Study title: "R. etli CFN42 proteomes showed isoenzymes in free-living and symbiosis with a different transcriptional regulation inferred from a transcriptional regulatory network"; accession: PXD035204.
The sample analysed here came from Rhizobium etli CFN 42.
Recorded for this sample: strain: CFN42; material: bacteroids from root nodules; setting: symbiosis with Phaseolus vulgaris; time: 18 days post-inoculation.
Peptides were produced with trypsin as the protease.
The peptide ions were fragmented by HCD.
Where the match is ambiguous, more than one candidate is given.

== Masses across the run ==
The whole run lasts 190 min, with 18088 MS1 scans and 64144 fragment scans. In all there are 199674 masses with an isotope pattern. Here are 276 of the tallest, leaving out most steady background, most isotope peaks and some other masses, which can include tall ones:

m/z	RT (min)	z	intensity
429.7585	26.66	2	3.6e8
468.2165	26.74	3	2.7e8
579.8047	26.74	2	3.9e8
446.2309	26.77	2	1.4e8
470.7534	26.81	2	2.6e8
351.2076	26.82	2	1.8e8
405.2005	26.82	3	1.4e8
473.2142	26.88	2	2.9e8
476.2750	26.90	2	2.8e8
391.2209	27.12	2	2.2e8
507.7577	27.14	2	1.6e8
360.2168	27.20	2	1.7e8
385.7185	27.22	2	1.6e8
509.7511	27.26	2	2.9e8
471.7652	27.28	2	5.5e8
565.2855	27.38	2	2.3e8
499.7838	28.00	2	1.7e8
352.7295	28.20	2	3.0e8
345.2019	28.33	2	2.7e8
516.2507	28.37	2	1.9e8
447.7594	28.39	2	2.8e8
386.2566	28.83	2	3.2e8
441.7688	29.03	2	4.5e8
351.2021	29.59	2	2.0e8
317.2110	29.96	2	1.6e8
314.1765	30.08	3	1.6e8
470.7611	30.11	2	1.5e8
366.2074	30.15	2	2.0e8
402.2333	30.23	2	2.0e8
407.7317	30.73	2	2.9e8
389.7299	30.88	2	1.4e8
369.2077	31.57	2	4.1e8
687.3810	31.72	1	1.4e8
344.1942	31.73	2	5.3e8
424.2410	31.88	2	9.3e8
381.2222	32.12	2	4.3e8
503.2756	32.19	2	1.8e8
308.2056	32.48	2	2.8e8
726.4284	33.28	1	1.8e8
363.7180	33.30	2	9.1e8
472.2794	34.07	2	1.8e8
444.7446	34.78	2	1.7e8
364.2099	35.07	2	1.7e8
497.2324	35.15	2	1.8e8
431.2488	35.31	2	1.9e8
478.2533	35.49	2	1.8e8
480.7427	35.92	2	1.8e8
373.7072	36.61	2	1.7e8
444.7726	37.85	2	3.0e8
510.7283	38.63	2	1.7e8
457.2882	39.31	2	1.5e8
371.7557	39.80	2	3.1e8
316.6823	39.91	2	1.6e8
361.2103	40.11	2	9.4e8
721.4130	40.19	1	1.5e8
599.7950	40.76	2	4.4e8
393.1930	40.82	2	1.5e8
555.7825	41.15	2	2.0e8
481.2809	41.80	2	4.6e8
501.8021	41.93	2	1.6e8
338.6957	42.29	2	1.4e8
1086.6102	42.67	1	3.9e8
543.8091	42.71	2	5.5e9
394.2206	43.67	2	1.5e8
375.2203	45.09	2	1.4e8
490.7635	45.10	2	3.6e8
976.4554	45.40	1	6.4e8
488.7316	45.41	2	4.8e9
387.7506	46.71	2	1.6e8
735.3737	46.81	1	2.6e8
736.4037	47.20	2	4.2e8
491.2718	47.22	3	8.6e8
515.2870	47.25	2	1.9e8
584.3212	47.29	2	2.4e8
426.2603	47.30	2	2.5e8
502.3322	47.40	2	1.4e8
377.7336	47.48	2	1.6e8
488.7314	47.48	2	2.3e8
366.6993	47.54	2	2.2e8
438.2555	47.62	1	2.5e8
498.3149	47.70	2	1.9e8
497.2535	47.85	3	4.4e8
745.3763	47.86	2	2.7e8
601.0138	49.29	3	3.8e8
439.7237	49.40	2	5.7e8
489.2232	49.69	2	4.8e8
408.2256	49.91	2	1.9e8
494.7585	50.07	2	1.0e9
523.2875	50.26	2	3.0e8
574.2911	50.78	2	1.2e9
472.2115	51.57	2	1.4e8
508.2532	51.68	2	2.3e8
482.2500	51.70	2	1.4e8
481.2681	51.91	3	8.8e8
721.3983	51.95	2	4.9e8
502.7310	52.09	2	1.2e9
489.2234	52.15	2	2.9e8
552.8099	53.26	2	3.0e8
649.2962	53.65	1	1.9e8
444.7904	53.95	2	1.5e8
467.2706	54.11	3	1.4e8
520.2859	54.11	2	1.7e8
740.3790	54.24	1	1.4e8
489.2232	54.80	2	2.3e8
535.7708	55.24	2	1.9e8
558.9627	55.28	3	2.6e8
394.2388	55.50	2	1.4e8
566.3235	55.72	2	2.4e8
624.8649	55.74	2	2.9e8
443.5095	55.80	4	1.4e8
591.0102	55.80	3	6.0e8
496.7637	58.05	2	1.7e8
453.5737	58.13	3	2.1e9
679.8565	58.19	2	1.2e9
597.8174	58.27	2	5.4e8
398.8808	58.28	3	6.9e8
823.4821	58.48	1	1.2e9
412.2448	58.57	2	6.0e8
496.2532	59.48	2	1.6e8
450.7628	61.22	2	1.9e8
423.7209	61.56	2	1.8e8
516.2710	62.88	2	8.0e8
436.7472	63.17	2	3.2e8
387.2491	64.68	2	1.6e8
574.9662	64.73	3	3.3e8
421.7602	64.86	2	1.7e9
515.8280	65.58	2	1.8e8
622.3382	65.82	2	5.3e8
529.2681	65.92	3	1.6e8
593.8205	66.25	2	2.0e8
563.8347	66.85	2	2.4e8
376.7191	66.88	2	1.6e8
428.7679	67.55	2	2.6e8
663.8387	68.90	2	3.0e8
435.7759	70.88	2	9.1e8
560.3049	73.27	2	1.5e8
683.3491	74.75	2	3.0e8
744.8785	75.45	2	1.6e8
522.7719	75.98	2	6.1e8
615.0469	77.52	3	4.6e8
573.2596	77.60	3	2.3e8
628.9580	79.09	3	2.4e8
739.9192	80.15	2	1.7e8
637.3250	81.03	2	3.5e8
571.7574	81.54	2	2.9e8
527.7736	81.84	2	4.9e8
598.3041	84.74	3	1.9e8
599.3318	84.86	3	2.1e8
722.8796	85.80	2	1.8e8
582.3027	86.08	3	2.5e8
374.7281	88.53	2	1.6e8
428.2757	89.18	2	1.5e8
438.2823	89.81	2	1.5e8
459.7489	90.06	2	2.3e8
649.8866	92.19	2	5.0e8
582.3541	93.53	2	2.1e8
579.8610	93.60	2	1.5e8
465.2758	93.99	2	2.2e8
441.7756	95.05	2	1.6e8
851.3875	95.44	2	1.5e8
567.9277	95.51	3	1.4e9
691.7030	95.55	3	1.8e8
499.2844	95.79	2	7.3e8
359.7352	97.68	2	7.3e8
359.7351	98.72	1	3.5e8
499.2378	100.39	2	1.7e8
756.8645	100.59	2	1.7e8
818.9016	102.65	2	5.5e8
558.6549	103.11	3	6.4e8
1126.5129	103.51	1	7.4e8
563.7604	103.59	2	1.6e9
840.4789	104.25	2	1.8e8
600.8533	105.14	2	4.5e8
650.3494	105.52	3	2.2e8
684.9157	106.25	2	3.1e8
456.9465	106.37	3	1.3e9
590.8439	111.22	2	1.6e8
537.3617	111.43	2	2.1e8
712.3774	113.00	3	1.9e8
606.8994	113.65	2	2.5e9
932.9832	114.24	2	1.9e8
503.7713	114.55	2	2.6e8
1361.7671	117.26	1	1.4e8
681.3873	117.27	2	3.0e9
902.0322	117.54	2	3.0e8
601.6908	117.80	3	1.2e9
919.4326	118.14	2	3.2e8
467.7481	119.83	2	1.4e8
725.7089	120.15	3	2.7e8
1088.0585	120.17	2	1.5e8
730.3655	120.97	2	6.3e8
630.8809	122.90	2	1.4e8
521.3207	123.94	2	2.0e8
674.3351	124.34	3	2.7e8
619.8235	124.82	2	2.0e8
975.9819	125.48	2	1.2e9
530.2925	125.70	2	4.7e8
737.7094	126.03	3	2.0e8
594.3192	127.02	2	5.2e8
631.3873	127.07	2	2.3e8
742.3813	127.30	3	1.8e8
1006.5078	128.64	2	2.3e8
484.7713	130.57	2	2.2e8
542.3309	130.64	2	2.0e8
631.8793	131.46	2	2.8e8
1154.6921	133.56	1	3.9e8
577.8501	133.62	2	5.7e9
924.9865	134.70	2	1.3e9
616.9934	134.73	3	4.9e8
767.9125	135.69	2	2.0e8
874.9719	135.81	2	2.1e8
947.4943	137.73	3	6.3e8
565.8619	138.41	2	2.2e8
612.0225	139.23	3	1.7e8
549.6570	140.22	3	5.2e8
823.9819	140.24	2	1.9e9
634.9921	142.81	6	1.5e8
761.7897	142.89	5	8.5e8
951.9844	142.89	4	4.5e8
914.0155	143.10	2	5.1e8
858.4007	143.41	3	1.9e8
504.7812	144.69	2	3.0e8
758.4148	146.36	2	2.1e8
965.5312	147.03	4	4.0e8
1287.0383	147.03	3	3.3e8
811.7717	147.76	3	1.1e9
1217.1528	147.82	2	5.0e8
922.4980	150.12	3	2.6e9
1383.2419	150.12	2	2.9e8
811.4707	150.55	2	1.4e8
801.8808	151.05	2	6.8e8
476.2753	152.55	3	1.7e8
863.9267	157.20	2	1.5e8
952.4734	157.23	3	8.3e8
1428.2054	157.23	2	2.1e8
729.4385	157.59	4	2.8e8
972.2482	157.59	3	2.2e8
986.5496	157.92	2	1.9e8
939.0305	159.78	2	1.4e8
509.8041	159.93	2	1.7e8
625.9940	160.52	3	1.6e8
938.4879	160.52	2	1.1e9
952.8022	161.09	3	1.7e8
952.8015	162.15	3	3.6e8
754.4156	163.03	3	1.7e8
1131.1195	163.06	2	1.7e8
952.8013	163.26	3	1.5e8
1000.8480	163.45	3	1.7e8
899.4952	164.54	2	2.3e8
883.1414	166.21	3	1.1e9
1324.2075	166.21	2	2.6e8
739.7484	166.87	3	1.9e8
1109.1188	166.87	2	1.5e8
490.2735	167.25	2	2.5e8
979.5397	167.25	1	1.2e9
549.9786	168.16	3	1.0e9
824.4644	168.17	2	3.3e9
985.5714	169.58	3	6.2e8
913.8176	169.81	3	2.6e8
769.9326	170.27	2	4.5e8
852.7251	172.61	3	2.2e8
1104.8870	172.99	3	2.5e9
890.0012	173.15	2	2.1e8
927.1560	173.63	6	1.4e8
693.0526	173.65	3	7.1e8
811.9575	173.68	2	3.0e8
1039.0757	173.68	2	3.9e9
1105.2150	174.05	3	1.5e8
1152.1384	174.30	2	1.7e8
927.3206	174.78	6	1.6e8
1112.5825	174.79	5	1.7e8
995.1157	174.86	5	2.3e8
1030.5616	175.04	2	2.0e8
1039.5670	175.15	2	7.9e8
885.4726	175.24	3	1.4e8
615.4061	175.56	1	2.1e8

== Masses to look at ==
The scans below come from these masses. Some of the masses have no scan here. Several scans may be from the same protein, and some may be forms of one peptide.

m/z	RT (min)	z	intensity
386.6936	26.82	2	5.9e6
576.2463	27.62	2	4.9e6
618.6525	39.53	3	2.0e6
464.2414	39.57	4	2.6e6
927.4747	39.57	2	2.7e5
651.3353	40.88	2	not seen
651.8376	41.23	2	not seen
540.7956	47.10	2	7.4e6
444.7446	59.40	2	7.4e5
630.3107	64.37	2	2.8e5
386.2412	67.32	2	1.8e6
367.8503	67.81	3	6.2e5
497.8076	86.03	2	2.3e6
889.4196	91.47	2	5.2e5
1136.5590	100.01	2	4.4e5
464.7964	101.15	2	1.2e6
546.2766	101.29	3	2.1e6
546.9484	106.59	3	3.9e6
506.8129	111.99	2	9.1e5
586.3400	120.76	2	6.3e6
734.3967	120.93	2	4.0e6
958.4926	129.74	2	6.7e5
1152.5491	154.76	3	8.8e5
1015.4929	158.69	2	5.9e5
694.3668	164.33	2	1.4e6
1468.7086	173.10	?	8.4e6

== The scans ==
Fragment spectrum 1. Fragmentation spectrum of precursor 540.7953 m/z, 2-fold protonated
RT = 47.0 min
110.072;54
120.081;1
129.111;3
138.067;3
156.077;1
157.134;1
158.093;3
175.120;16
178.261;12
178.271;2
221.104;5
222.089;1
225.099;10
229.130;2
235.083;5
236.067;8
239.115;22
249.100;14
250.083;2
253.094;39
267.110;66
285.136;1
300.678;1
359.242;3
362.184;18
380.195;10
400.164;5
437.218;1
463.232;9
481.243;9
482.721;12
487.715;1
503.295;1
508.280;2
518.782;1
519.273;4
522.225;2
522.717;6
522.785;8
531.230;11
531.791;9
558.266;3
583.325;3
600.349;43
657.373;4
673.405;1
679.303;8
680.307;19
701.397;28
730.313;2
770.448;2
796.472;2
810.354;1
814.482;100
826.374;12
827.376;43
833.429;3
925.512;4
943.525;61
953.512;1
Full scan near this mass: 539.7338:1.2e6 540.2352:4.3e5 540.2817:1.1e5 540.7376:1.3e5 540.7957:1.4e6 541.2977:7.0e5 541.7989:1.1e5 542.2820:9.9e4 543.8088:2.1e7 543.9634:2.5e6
Peak identities: 110.072 imm H; 158.093 y1-17; 175.120 y1; 229.130 y2-17; 239.115 a2; 249.100 b2-18; 267.110 b2; 300.678 y6^2+; 359.242 y3; 362.184 b3-18; 380.195 b3; 463.232 b4-18; 481.243 b4; 503.295 y5; 531.791 p-18^2+; 583.325 y6-17; 600.349 y6; 701.397 y7; 796.472 y8-18; 814.482 y8; 925.512 y9-18; 943.525 y9
Candidate: HELTPSGLAR, very high
Probable second peptide in the scan: DHFC[+57.0215]C[+57.0215]ALR [z=2] - 253.094 b2; 400.164 b3; 519.273 y4; 679.303 y5; 826.374 y6

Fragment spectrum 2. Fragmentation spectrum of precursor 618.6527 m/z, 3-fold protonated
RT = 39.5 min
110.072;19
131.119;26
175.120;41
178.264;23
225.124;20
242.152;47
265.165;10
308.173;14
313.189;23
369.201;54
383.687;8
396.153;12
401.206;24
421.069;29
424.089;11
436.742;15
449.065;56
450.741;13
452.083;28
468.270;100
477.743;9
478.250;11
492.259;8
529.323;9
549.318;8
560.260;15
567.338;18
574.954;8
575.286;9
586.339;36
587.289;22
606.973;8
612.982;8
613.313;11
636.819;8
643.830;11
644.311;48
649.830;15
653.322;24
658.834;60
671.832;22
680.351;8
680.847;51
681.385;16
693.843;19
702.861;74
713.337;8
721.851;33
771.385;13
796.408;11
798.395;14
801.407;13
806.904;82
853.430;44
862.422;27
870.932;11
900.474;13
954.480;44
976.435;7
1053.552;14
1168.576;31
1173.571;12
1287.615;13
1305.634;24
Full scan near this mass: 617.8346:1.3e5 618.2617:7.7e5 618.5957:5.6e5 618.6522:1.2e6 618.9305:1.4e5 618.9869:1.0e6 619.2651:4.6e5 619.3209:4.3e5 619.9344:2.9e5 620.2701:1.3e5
Peak identities: 110.072 imm H; 175.120 y1; 225.124 b2-17; 242.152 b2; 308.173 internal AVH; 313.189 b3; 369.201 y3; 401.206 b7^2+; 450.741 b8^2+; 468.270 y4; 477.743 y9^2+; 492.259 b9-18^2+; 549.318 b5; 567.338 y5; 587.289 b11^2+; 612.982 p-17^3+; 613.313 p-17^3+ iso1; 644.311 b12^2+; 653.322 y12^2+; 681.385 y6; 693.843 b13^2+; 713.337 y13-17^2+; 721.851 y13^2+; 771.385 y14^2+; 796.408 y7; 798.395 y15-17^2+; 801.407 b7; 806.904 y15^2+; 853.430 y8; 862.422 y16-17^2+; 870.932 y16^2+; 900.474 b8; 954.480 y9; 1053.552 y10; 1168.576 y11; 1173.571 b11; 1287.615 b12; 1305.634 y12
Candidate: LQAVHHDVTGDNVVGHR, very high

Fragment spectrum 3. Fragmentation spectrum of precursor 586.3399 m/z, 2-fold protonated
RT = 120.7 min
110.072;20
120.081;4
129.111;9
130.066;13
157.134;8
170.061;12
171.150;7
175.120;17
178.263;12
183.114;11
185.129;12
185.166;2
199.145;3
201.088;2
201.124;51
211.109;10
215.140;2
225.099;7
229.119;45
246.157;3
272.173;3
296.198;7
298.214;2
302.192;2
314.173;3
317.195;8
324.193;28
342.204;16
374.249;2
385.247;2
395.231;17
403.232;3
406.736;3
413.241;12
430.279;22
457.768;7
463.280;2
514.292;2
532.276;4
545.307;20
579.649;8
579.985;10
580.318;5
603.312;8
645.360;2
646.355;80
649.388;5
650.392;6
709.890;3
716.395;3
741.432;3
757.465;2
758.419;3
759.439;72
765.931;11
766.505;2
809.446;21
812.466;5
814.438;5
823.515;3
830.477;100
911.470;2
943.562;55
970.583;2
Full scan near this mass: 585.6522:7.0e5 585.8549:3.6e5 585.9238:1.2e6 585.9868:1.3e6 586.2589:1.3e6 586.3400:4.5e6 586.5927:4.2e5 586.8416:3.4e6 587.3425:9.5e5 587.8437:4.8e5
Peak identities: 157.134 internal IA-28; 175.120 y1; 185.129 internal IA; 201.124 a2; 211.109 b2-18; 215.140 internal LT; 229.119 b2; 246.157 y2; 298.214 internal IAL; 317.195 y3; 324.193 b3-18; 342.204 b3; 385.247 a4; 395.231 b4-18; 406.736 y8-18^2+; 413.241 b4; 430.279 y4; 463.280 y9-18^2+; 545.307 y5; 646.355 y6; 741.432 y7-18; 759.439 y7; 812.466 y8-18; 830.477 y8; 943.562 y9
Candidate: EVIALTDIAAR, very high

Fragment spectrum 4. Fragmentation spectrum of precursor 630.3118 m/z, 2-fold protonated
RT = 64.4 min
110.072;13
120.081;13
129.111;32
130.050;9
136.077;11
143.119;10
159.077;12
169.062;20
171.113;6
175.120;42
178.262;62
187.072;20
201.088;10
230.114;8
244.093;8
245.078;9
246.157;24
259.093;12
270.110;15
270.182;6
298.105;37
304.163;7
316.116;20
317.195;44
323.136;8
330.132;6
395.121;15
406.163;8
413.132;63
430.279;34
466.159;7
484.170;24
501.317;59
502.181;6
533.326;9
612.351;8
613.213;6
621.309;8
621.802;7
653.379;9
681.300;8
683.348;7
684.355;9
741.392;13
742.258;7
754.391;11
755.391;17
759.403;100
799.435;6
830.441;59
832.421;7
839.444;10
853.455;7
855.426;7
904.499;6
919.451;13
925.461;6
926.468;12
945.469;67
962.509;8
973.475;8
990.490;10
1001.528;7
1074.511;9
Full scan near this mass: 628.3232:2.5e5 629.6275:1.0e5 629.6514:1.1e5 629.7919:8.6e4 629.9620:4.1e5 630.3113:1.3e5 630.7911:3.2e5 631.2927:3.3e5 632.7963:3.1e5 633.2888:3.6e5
Peak identities: 110.072 imm H; 120.081 imm F; 175.120 y1; 259.093 b2; 304.163 y2; 406.163 b3; 683.348 y5; 684.355 y5 iso1; 754.391 y6; 755.391 y6 iso1; 853.455 y7
Candidate: EEFVAHIEER with an M+1 precursor, low

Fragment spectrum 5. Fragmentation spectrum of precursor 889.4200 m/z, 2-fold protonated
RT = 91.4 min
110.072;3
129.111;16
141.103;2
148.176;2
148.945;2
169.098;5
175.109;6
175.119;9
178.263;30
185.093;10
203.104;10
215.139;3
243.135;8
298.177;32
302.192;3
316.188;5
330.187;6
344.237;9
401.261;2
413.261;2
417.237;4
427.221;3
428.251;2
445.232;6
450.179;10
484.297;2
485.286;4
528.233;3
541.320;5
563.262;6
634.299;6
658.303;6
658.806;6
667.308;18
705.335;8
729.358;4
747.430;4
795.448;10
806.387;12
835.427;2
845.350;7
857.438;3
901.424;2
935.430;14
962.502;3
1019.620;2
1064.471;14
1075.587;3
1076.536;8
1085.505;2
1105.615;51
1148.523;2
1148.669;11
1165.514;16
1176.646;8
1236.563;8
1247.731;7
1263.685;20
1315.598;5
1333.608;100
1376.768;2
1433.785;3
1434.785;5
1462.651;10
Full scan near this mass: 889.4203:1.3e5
Peak identities: 141.103 internal PA-28; 169.098 internal PA; 175.109 a2; 175.119 y1; 185.093 b2-18; 203.104 b2; 215.139 internal TL; 243.135 internal LE; 298.177 b3-18; 316.188 b3; 417.237 a4; 427.221 b4-18; 445.232 b4; 450.179 y3; 528.233 internal PATEE; 563.262 y4; 634.299 y5; 658.303 y12-18^2+; 658.806 y12-18^2+ iso1; 667.308 y12^2+; 705.335 y6; 806.387 y7; 935.430 y8; 1064.471 y9; 1165.514 y10; 1236.563 y11; 1315.598 y12-18; 1333.608 y12; 1462.651 y13
Candidate: TTLEPATEETAAIC[+57.0215]DR, very high

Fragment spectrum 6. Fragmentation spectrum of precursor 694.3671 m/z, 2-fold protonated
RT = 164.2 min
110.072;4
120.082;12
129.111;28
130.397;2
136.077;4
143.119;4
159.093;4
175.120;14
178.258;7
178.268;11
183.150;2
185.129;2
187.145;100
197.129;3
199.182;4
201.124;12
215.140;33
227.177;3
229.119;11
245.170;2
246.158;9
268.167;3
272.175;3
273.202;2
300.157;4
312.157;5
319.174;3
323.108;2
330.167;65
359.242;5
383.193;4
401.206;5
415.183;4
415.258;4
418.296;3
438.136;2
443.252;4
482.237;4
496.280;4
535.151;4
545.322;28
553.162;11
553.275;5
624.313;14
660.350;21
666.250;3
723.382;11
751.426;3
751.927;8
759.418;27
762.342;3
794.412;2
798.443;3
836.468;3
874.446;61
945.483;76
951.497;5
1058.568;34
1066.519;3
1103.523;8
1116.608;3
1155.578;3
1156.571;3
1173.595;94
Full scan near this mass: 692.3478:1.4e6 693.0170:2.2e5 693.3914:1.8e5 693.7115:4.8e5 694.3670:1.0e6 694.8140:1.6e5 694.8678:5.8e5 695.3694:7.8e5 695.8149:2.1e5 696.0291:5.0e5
Peak identities: 159.093 imm W; 175.120 y1; 185.129 internal LA; 187.145 a2; 197.129 b2-18; 201.124 internal LD-28; 215.140 b2; 229.119 internal LD; 246.158 y2; 300.157 internal DLA; 312.157 b3-18; 330.167 b3; 359.242 y3; 415.183 internal DLAD; 415.258 a4; 443.252 b4; 496.280 b5-18; 545.322 y4; 660.350 y5; 759.418 y6; 874.446 y7; 945.483 y8; 1058.568 y9; 1155.578 y10-18; 1156.571 y10-17; 1173.595 y10
Candidate: TLDLADVDWIAR, very high

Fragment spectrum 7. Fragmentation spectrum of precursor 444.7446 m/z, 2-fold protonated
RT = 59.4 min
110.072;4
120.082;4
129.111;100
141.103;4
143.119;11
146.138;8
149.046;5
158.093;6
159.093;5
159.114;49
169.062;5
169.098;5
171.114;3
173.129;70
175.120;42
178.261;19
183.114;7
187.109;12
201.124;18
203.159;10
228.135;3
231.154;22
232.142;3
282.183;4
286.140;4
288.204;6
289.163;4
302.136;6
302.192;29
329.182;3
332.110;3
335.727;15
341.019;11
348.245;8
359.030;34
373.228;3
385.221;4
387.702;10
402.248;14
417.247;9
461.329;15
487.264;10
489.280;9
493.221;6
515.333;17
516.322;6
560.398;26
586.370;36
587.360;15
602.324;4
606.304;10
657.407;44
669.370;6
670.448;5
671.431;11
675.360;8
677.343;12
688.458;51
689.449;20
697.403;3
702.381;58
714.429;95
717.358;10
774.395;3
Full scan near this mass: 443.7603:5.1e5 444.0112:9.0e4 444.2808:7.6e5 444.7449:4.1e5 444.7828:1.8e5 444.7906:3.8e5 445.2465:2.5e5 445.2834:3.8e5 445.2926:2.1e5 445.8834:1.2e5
Peak identities: 158.093 y1-17; 159.114 a2; 169.098 b2-18; 175.120 y1; 187.109 b2; 302.136 b3; 417.247 y3; 516.322 y4; 587.360 y5; 702.381 y6
Candidate: SVDAVLER, very high

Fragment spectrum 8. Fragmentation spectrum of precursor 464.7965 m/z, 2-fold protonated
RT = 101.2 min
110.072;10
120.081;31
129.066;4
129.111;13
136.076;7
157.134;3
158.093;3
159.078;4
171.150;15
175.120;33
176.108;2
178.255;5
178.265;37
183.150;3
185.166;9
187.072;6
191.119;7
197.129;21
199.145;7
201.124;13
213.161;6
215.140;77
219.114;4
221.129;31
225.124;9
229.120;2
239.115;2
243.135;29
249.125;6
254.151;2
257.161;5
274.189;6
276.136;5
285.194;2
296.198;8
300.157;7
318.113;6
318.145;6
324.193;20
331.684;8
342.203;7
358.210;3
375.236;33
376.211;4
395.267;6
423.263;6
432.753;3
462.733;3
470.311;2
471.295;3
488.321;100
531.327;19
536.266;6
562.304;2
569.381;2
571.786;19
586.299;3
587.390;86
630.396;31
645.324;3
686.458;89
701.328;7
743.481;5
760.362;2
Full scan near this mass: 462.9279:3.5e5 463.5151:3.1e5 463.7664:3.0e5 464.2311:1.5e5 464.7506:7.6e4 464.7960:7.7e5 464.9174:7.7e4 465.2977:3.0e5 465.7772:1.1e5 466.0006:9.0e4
Peak identities: 158.093 y1-17; 171.150 internal VV-28; 175.120 y1; 185.166 internal IV-28; 199.145 internal VV; 201.124 internal TV; 213.161 internal IV; 215.140 a2; 225.124 b2-18; 243.135 b2; 257.161 y2-17; 274.189 y2; 285.194 y5-18^2+; 324.193 b3-18; 342.203 b3; 358.210 y3-17; 375.236 y3; 423.263 b4-18; 470.311 y4-18; 471.295 y4-17; 488.321 y4; 569.381 y5-18; 587.390 y5; 686.458 y6
Candidate: EIVVLTVR, very high

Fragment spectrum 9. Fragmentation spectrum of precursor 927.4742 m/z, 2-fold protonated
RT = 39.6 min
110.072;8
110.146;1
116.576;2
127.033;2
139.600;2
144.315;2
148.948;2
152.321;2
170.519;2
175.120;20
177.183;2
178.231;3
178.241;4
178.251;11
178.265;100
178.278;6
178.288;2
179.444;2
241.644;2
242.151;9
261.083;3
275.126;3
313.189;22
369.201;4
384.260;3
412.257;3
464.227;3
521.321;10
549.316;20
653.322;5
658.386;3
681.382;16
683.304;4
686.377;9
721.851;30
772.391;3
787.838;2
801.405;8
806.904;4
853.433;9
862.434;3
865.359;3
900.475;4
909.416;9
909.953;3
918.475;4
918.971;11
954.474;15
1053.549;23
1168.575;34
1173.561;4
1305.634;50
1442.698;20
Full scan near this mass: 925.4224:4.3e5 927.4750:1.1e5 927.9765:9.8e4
Same neutral mass as scan 2, in a different charge state and at about the same time. Shared peaks include that scan's y8, y9, y10, y11, y12, y12^2+, y13^2+ and y15^2+.
Peak identities: 110.072 imm H; 175.120 y1; 242.151 b2; 275.126 internal HH; 313.189 b3; 369.201 y3; 384.260 a4; 412.257 b4; 521.321 a5; 549.316 b5; 653.322 y12^2+; 658.386 a6; 681.382 y6; 686.377 b6; 721.851 y13^2+; 801.405 b7; 806.904 y15^2+; 853.433 y8; 900.475 b8; 918.475 p-18^2+; 918.971 p-17^2+; 954.474 y9; 1053.549 y10; 1168.575 y11; 1173.561 b11; 1305.634 y12; 1442.698 y13
Candidate: LQAVHHDVTGDNVVGHR, very high

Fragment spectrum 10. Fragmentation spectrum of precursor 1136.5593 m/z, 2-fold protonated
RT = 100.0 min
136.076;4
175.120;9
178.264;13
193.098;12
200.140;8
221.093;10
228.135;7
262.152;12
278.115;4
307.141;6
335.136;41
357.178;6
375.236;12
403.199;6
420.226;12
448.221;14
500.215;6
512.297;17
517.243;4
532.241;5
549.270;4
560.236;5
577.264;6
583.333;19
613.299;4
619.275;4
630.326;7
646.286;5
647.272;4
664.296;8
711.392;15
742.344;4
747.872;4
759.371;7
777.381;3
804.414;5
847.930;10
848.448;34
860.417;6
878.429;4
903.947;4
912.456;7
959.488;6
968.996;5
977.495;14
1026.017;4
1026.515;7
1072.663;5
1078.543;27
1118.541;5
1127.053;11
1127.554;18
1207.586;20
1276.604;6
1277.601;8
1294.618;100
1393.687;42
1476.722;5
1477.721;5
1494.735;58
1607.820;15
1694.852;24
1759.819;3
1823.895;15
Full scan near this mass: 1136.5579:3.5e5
Peak identities: no ion series assigned
Candidate: unassigned
A peptide near this m/z would explain some peaks: GYNIESLTVSETEHQAHLSR [z=2] - 175.120 y1; 221.093 b2; 262.152 y2; 335.136 b3; 375.236 y3; 448.221 b4; 512.297 y4; 577.264 b5; 583.333 y5; 664.296 b6; 711.392 y6; 777.381 b7; 848.448 y7; 878.429 b8; 977.495 b9; 1078.543 y9; 1207.586 y10; 1294.618 b12; 1393.687 y12; 1494.735 y13; 1607.820 y14; 1694.852 y15; 1759.819 b16; 1823.895 y16

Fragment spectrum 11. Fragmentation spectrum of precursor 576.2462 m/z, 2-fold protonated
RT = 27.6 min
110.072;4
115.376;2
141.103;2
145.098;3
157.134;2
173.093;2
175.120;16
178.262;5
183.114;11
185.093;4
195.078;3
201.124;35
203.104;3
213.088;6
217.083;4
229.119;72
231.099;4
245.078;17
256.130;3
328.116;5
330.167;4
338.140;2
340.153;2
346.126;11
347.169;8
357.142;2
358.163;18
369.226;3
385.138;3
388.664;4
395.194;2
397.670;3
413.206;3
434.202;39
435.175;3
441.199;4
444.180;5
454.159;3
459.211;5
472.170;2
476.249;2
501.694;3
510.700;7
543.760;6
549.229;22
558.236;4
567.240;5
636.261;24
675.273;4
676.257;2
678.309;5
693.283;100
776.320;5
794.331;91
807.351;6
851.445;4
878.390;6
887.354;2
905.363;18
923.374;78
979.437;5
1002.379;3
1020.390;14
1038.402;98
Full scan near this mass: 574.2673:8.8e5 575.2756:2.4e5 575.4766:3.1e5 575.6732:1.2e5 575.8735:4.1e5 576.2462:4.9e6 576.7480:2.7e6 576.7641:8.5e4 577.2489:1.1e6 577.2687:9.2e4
Peak identities: 175.120 y1; 201.124 a2; 203.104 internal ET-28; 213.088 internal ET-18; 217.083 internal DE-28; 229.119 b2; 231.099 internal ET; 245.078 internal DE; 328.116 internal DET-18; 330.167 a3; 338.140 y7-18^2+; 340.153 b3-18; 346.126 internal DET; 347.169 y3; 358.163 b3; 388.664 y8-18^2+; 397.670 y8^2+; 434.202 y4; 441.199 b4-18; 459.211 b4; 510.700 y10-18^2+; 549.229 y5; 567.240 p-18^2+; 636.261 y6; 675.273 y7-18; 676.257 y7-17; 693.283 y7; 776.320 y8-18; 794.331 y8; 905.363 y9-18; 923.374 y9; 1020.390 y10-18; 1038.402 y10
Candidate: IDETGSDSGDR, very high
Probable second peptide in the scan: ATTAESDTAER [z=2] - 173.093 b2; 476.249 y4; 678.309 y6; 807.351 y7; 878.390 y8; 979.437 y9

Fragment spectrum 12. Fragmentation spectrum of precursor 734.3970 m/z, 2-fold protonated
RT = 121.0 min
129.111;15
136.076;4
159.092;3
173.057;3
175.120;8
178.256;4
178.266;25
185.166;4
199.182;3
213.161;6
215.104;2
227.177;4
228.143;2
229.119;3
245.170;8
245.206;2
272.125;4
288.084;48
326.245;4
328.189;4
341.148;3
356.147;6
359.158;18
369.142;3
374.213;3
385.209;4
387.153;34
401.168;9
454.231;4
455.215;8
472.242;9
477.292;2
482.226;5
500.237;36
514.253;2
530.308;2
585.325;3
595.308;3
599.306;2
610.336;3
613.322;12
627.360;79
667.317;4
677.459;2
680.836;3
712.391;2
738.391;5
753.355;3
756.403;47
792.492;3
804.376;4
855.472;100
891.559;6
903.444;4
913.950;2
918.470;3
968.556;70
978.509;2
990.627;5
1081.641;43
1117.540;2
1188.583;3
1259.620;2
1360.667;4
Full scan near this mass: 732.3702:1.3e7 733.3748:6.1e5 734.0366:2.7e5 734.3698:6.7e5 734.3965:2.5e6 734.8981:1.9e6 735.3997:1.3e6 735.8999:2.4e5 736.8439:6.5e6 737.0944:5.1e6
Peak identities: 173.057 b2; 175.120 y1; 185.166 internal VL-28; 199.182 internal LI-28; 213.161 internal VL; 215.104 internal DV; 227.177 internal LI; 229.119 internal VE; 272.125 internal GDV; 288.084 b3; 326.245 internal VLI; 328.189 internal DVL; 359.158 a4; 369.142 b4-18; 385.209 internal GDVL; 387.153 b4; 472.242 a5; 482.226 b5-18; 500.237 b5; 530.308 y5; 585.325 a6; 595.308 b6-18; 610.336 y6-17; 613.322 b6; 627.360 y6; 712.391 b7; 738.391 y7-18; 756.403 y7; 855.472 y8; 968.556 y9; 1081.641 y10
Candidate: DGDVLIVEPGAQVR, very high

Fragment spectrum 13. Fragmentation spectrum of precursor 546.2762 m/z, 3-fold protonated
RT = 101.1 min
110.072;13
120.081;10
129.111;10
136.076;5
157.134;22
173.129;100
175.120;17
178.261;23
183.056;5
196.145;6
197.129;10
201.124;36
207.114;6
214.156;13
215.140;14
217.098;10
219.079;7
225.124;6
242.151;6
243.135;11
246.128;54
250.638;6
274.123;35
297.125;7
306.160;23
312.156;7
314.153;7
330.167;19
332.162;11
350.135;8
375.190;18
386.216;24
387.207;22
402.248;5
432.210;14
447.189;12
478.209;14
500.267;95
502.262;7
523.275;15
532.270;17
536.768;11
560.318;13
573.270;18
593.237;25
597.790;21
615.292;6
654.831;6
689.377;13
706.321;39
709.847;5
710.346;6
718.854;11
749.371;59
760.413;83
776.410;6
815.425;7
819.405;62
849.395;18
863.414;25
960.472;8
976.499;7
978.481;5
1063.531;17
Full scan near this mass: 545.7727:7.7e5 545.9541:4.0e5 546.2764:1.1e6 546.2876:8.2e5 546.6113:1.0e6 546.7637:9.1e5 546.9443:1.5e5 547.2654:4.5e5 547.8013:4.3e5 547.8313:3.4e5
Peak identities: 110.072 imm H; 173.129 a2; 175.120 y1; 201.124 b2; 312.156 b3-18; 330.167 b3; 375.190 y6^2+; 386.216 y3; 432.210 y7^2+; 523.275 y4; 532.270 y9^2+; 597.790 y10^2+; 709.847 y12-18^2+; 710.346 y12-17^2+; 718.854 y12^2+; 749.371 y6; 863.414 y7; 976.499 y8; 1063.531 y9
Candidate: SIELMSLNPEHPNR, very high
Probable second peptide in the scan: C[+57.0215]LLIDGDMR [z=2] - 274.123 b2; 306.160 y2; 387.207 b3; 478.209 y4; 593.237 y5; 706.321 y6; 819.405 y7

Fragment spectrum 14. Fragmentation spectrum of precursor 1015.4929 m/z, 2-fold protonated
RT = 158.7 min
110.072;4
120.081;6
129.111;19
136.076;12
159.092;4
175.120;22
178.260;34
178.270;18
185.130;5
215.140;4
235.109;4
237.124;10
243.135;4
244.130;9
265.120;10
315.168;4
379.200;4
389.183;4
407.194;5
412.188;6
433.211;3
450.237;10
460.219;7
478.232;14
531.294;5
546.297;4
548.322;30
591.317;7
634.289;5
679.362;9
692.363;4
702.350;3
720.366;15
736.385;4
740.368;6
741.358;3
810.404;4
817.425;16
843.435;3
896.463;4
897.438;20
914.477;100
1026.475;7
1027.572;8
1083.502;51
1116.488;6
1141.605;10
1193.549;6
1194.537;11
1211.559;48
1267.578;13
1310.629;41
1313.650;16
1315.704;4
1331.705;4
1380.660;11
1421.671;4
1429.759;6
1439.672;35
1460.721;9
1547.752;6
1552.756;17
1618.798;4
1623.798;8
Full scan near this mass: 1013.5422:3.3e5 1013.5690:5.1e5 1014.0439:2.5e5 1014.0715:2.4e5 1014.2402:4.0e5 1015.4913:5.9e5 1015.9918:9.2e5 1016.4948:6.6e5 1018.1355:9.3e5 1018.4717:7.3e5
Peak identities: 136.076 imm Y; 175.120 y1; 185.130 internal AL; 215.140 internal LE-28; 235.109 internal YA; 243.135 internal LE; 244.130 b3; 379.200 a4; 389.183 b4-18; 407.194 b4; 450.237 a5; 460.219 b5-18; 478.232 b5; 531.294 y4-17; 548.322 y4; 591.317 b6; 679.362 y5; 692.363 a7; 702.350 b7-18; 720.366 b7; 810.404 y6; 897.438 y7; 1026.475 y8; 1083.502 y9; 1193.549 y10-18; 1194.537 y10-17; 1211.559 y10; 1310.629 y11; 1421.671 y12-18; 1439.672 y12; 1552.756 y13; 1623.798 y14
Candidate: SGVYALEVQGESMMPLYR, very high

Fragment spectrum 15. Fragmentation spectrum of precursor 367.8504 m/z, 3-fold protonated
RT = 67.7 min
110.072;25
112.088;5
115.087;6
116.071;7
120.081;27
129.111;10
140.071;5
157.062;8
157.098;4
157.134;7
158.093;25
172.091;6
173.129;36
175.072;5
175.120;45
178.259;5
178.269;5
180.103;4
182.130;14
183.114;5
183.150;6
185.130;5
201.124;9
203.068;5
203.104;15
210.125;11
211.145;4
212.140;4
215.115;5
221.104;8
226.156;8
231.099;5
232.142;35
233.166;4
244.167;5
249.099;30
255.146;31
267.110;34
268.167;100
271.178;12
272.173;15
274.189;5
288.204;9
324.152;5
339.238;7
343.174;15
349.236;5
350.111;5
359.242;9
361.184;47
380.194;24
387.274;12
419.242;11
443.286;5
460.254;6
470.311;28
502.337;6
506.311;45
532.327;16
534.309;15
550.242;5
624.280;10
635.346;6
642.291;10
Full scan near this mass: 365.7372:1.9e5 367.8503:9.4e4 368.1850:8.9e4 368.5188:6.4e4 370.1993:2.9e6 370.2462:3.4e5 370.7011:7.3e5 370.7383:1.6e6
Peak identities: 110.072 imm H; 112.088 imm R-17; 120.081 imm F; 158.093 y1-17; 172.091 y3-18^2+; 175.120 y1; 215.115 y2-17; 232.142 y2; 249.099 b2-18; 267.110 b2; 343.174 y3-18; 361.184 y3; 380.194 b3; 460.254 y4; 624.280 b5-18; 642.291 b5
Candidate: EHLFDVEGR, very high

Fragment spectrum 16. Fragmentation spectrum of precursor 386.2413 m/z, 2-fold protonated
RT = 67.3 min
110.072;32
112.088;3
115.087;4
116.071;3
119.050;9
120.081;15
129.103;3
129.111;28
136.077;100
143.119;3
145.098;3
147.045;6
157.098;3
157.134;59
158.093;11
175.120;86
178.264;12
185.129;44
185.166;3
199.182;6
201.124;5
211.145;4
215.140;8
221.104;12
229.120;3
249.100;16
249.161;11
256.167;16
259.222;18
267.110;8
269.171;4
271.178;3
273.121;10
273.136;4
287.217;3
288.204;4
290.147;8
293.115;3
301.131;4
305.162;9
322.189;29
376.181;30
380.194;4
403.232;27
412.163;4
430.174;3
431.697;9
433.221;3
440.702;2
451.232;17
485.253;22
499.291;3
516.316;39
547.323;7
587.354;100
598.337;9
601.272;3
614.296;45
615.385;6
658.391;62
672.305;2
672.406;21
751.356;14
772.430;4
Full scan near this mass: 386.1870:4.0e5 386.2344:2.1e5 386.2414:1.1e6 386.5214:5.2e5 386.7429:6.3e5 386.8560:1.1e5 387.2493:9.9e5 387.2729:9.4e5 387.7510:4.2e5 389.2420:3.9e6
Peak identities: 112.088 imm R-17; 157.134 a2; 158.093 y1-17; 175.120 y1; 185.129 b2; 201.124 internal ID-28; 229.120 internal ID; 256.167 b3; 273.121 y2-17; 290.147 y2; 403.232 y3; 499.291 y4-17; 516.316 y4; 587.354 y5; 658.391 y6
Candidate: LAALIDR, high; LAALLDR, very low

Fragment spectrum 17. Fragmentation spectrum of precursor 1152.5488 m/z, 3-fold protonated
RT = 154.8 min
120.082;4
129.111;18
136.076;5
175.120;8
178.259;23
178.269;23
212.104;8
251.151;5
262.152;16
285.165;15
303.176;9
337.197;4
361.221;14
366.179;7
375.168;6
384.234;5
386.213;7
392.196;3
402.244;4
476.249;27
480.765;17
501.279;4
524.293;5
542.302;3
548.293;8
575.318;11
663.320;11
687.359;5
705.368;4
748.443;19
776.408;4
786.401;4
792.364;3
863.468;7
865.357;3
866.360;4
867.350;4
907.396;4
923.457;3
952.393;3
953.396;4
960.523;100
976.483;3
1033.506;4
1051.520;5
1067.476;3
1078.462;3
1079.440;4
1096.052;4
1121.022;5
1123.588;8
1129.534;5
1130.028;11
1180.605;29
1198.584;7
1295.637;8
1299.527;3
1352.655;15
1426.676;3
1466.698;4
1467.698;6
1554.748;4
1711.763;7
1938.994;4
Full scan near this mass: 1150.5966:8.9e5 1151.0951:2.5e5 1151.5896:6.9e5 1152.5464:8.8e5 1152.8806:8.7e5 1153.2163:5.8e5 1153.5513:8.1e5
Peak identities: no ion series assigned
Candidate: no peptide assigned

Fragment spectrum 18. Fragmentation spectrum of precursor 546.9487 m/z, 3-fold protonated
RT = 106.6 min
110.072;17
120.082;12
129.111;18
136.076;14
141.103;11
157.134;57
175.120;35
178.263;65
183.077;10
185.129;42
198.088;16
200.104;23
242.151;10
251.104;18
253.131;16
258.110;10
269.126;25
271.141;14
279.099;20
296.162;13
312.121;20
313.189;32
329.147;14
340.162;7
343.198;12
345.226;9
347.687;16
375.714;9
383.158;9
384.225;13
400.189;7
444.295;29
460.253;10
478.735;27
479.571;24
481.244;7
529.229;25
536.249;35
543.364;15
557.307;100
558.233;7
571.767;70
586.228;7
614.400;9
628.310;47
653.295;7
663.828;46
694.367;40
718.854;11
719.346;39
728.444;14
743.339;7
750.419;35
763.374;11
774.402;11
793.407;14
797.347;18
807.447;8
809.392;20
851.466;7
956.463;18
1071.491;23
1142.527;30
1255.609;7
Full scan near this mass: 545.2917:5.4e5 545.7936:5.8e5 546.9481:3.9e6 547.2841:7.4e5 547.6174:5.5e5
Peak identities: 110.072 imm H; 120.082 imm F; 157.134 a2; 175.120 y1; 185.129 b2; 200.104 internal AQ; 271.141 internal AQA; 296.162 b3-17; 313.189 b3; 347.687 y6^2+; 384.225 b4; 460.253 y4; 478.735 y8^2+; 536.249 y9^2+; 557.307 y5; 571.767 y10^2+; 628.310 y11^2+; 663.828 y12^2+; 694.367 y6; 718.854 y13-18^2+; 719.346 y13-17^2+; 763.374 y14^2+; 809.392 y7; 956.463 y8; 1071.491 y9; 1142.527 y10; 1255.609 y11
Candidate: LAQALADFDHPGLDR, very high
Probable second peptide in the scan: THGEDLSGLNAVVIGR [z=3] - 345.226 y3; 444.295 y4; 543.364 y5; 614.400 y6; 653.295 b6; 728.444 y7; 797.347 b8

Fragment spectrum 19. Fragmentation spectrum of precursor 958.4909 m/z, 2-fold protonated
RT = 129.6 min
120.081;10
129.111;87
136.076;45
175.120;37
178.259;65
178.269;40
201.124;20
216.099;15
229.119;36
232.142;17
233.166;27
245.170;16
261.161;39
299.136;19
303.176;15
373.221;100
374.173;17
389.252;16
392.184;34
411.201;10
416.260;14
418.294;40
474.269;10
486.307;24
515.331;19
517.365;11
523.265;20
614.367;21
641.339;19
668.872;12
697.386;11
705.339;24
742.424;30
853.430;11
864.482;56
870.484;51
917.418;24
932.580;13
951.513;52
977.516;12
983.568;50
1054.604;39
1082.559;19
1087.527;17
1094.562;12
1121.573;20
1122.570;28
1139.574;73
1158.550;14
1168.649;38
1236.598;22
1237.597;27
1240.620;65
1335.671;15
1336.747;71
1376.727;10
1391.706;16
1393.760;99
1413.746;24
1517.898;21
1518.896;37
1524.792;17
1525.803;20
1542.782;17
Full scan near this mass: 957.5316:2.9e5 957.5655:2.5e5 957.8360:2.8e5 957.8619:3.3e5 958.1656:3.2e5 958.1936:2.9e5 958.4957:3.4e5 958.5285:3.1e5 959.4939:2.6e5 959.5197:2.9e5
Peak identities: 136.076 imm Y; 175.120 y1; 201.124 a2; 229.119 b2; 373.221 y3; 374.173 b3-18; 392.184 b3; 486.307 y4; 614.367 y5; 668.872 y12^2+; 697.386 y13^2+; 742.424 y6; 870.484 y7; 983.568 y8; 1054.604 y9; 1168.649 y10; 1336.747 y12; 1376.727 y13-17; 1393.760 y13; 1524.792 y14; 1525.803 y14 iso1
Candidate: EVYMGPANALQQQLPTR, very high

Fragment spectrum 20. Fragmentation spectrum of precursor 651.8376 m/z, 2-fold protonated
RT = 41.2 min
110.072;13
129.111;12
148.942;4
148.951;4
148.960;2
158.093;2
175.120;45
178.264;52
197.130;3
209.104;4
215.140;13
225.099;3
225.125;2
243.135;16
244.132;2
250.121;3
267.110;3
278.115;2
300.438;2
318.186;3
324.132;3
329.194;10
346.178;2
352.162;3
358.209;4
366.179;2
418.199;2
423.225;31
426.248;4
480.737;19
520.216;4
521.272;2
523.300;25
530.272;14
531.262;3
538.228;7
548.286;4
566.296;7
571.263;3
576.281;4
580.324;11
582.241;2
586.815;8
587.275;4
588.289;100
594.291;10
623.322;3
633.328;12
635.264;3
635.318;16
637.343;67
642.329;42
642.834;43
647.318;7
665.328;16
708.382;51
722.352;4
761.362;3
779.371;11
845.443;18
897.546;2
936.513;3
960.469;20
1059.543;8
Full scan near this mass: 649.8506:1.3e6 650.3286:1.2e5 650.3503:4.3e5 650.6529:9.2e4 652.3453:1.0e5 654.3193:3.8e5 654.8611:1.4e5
Peak identities: 110.072 imm H; 158.093 y1-17; 175.120 y1; 209.104 internal HA; 215.140 a2; 225.125 b2-18; 243.135 b2; 324.132 internal DHA; 329.194 y3; 346.178 y8-17^2+; 352.162 internal VDH; 423.225 y9^2+; 426.248 y4; 480.737 y10^2+; 521.272 y11-18^2+; 523.300 y5; 530.272 y11^2+; 566.296 a5; 576.281 b5-18; 580.324 y6; 586.815 y12^2+; 594.291 b5; 637.343 y7; 642.329 p-18^2+; 642.834 p-18^2+ iso1; 647.318 b6-18; 665.328 b6; 708.382 y8; 722.352 b7; 761.362 b8-18; 779.371 b8; 845.443 y9; 960.469 y10; 1059.543 y11
Candidate: ELVDHAGGPPPGR with an M+1 precursor, very high

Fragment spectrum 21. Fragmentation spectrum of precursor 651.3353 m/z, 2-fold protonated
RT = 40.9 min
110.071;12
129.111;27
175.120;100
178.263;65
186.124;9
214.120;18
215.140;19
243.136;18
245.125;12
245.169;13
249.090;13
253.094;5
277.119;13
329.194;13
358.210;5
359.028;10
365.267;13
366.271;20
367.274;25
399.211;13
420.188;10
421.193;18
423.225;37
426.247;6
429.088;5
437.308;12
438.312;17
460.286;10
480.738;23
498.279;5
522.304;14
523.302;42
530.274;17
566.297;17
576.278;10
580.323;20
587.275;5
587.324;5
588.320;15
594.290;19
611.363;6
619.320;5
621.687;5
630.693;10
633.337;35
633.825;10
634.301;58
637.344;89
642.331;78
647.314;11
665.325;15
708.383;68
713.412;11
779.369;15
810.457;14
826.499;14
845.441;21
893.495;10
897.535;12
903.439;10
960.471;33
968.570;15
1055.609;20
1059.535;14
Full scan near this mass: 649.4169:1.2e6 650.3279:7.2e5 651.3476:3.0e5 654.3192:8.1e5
Peak identities: 110.071 imm H; 175.120 y1; 215.140 a2; 243.136 b2; 253.094 internal DH; 329.194 y3; 423.225 y9^2+; 426.247 y4; 480.738 y10^2+; 523.302 y5; 530.274 y11^2+; 566.297 a5; 576.278 b5-18; 580.323 y6; 594.290 b5; 637.344 y7; 642.331 p-18^2+; 647.314 b6-18; 665.325 b6; 708.383 y8; 779.369 b8; 845.441 y9; 960.471 y10; 1059.535 y11
Candidate: ELVDHAGGPPPGR, very high

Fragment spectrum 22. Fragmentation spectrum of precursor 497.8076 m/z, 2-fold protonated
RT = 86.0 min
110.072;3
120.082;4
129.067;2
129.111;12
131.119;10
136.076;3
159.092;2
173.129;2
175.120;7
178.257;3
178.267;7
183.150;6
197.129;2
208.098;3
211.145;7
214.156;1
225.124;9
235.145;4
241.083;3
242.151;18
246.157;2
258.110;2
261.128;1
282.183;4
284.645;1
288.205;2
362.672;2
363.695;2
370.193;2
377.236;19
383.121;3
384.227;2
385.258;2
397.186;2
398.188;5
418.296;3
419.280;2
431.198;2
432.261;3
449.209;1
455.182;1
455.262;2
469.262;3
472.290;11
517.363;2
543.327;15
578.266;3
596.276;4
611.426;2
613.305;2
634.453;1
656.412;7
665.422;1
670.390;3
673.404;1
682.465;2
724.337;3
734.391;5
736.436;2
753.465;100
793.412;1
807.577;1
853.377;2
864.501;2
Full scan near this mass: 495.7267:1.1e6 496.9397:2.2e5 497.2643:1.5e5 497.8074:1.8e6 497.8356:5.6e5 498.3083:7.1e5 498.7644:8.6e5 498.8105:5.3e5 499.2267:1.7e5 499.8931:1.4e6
Peak identities: 175.120 y1; 183.150 internal PL-28; 211.145 internal PL; 214.156 a2; 225.124 b2-17; 242.151 b2; 282.183 internal PLA; 288.205 y2; 377.236 y7^2+; 432.261 y8-18^2+; 455.262 y4-17; 472.290 y4; 543.327 y5; 656.412 y6; 736.436 y7-17; 753.465 y7; 864.501 y8-17
Candidate: IQPLAPSLR, very high

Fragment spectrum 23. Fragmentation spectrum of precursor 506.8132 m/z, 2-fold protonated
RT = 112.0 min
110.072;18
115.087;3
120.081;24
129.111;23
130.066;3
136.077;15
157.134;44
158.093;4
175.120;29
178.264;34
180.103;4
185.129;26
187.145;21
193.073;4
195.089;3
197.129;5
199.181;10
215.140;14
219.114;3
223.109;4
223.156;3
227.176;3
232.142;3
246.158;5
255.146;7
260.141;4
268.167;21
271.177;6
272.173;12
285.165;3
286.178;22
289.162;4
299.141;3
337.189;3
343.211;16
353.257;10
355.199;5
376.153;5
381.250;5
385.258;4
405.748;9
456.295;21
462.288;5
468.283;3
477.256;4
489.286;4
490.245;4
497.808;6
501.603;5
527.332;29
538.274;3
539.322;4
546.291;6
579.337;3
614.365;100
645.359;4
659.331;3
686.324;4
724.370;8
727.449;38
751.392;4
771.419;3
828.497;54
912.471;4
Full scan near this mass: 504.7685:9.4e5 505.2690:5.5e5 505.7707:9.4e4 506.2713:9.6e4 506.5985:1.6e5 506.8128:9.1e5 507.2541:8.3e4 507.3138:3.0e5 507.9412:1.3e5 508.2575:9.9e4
Peak identities: 157.134 a2; 158.093 y1-17; 175.120 y1; 185.129 b2; 187.145 internal LT-28; 197.129 internal LT-18; 215.140 internal LT; 255.146 y2-17; 268.167 b3-18; 272.173 y2; 286.178 b3; 343.211 y3; 381.250 b4-18; 405.748 y8-18^2+; 456.295 y4; 462.288 y9-18^2+; 468.283 b5-18; 497.808 p-18^2+; 527.332 y5; 539.322 b6-18; 614.365 y6; 727.449 y7; 828.497 y8
Candidate: ALTLSALAPR, very high

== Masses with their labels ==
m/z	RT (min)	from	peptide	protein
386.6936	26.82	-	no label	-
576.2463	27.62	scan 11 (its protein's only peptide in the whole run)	IDETGSDSGDR	HTH cro/C1-type domain-containing protein (Q8KLC3) (rests on one peptide)
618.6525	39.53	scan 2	LQAVHHDVTGDNVVGHR	Probable aminotransferase protein (Q2KDN8)
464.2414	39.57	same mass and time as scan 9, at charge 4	LQAVHHDVTGDNVVGHR	Probable aminotransferase protein (Q2KDN8)
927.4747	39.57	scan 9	LQAVHHDVTGDNVVGHR	Probable aminotransferase protein (Q2KDN8)
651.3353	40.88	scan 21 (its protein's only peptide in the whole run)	ELVDHAGGPPPGR	nuoF2 (rests on one peptide)
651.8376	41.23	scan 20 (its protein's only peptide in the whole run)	ELVDHAGGPPPGR with an M+1 precursor	nuoF2 (rests on one peptide)
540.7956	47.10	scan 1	HELTPSGLAR	Transcriptional regulator protein (Q2KCT2)
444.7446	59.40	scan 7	SVDAVLER	cobL
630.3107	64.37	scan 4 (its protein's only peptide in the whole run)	EEFVAHIEER with an M+1 precursor (uncertain)	nuoF2, if the peptide is right (rests on one peptide)
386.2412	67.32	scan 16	LAALIDR	Probable aminotransferase protein (Q2KDN8)
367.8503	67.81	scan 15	EHLFDVEGR	Probable aminotransferase protein (Q2KDN8)
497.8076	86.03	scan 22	IQPLAPSLR	Probable aminotransferase protein (Q2KDN8)
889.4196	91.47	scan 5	TTLEPATEETAAIC[+57.0215]DR	Probable aminotransferase protein (Q2KDN8)
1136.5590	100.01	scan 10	no label	-
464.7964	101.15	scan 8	EIVVLTVR	Probable aminotransferase protein (Q2KDN8)
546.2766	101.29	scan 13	SIELMSLNPEHPNR	Transcriptional regulator protein (Q2KCT2)
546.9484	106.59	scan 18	LAQALADFDHPGLDR	Probable aminotransferase protein (Q2KDN8)
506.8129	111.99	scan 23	ALTLSALAPR	cobL
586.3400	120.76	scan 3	EVIALTDIAAR	Aminopyrimidine aminohydrolase (Q2KDL4)
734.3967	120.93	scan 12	DGDVLIVEPGAQVR	Transcriptional regulator protein (Q2KCT2)
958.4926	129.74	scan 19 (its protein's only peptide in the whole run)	EVYMGPANALQQQLPTR	Sugar ABC transporter, substrate-binding protein (Q2JY83) (rests on one peptide)
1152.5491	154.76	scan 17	no label	-
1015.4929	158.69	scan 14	SGVYALEVQGESMMPLYR	Transcriptional regulator protein (Q2KCT2)
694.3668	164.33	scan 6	TLDLADVDWIAR	Transcriptional regulator protein (Q2KCT2)
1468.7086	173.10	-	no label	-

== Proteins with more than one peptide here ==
- Scans 1, 6, 12, 13 and 14: 5 peptides of Transcriptional regulator protein (RHE_CH00536, Q2KCT2). These scans cover residues 18-27, 135-166 and 192-217 of its 223 residues.
- Scans 2, 5, 8, 9, 15, 16, 18 and 22: 7 peptides of Probable aminotransferase protein (RHE_CH00224, Q2KDN8). These scans cover residues 100-107, 145-159, 199-224, 580-588, 885-891 and 914-929 of its 975 residues.
- Scans 7 and 23: 2 peptides of Precorrin-6Y C5,15-methyltransferase (Decarboxylating) protein (cobL, Q2JZY7). These scans cover residues 68-75 and 248-257 of its 410 residues.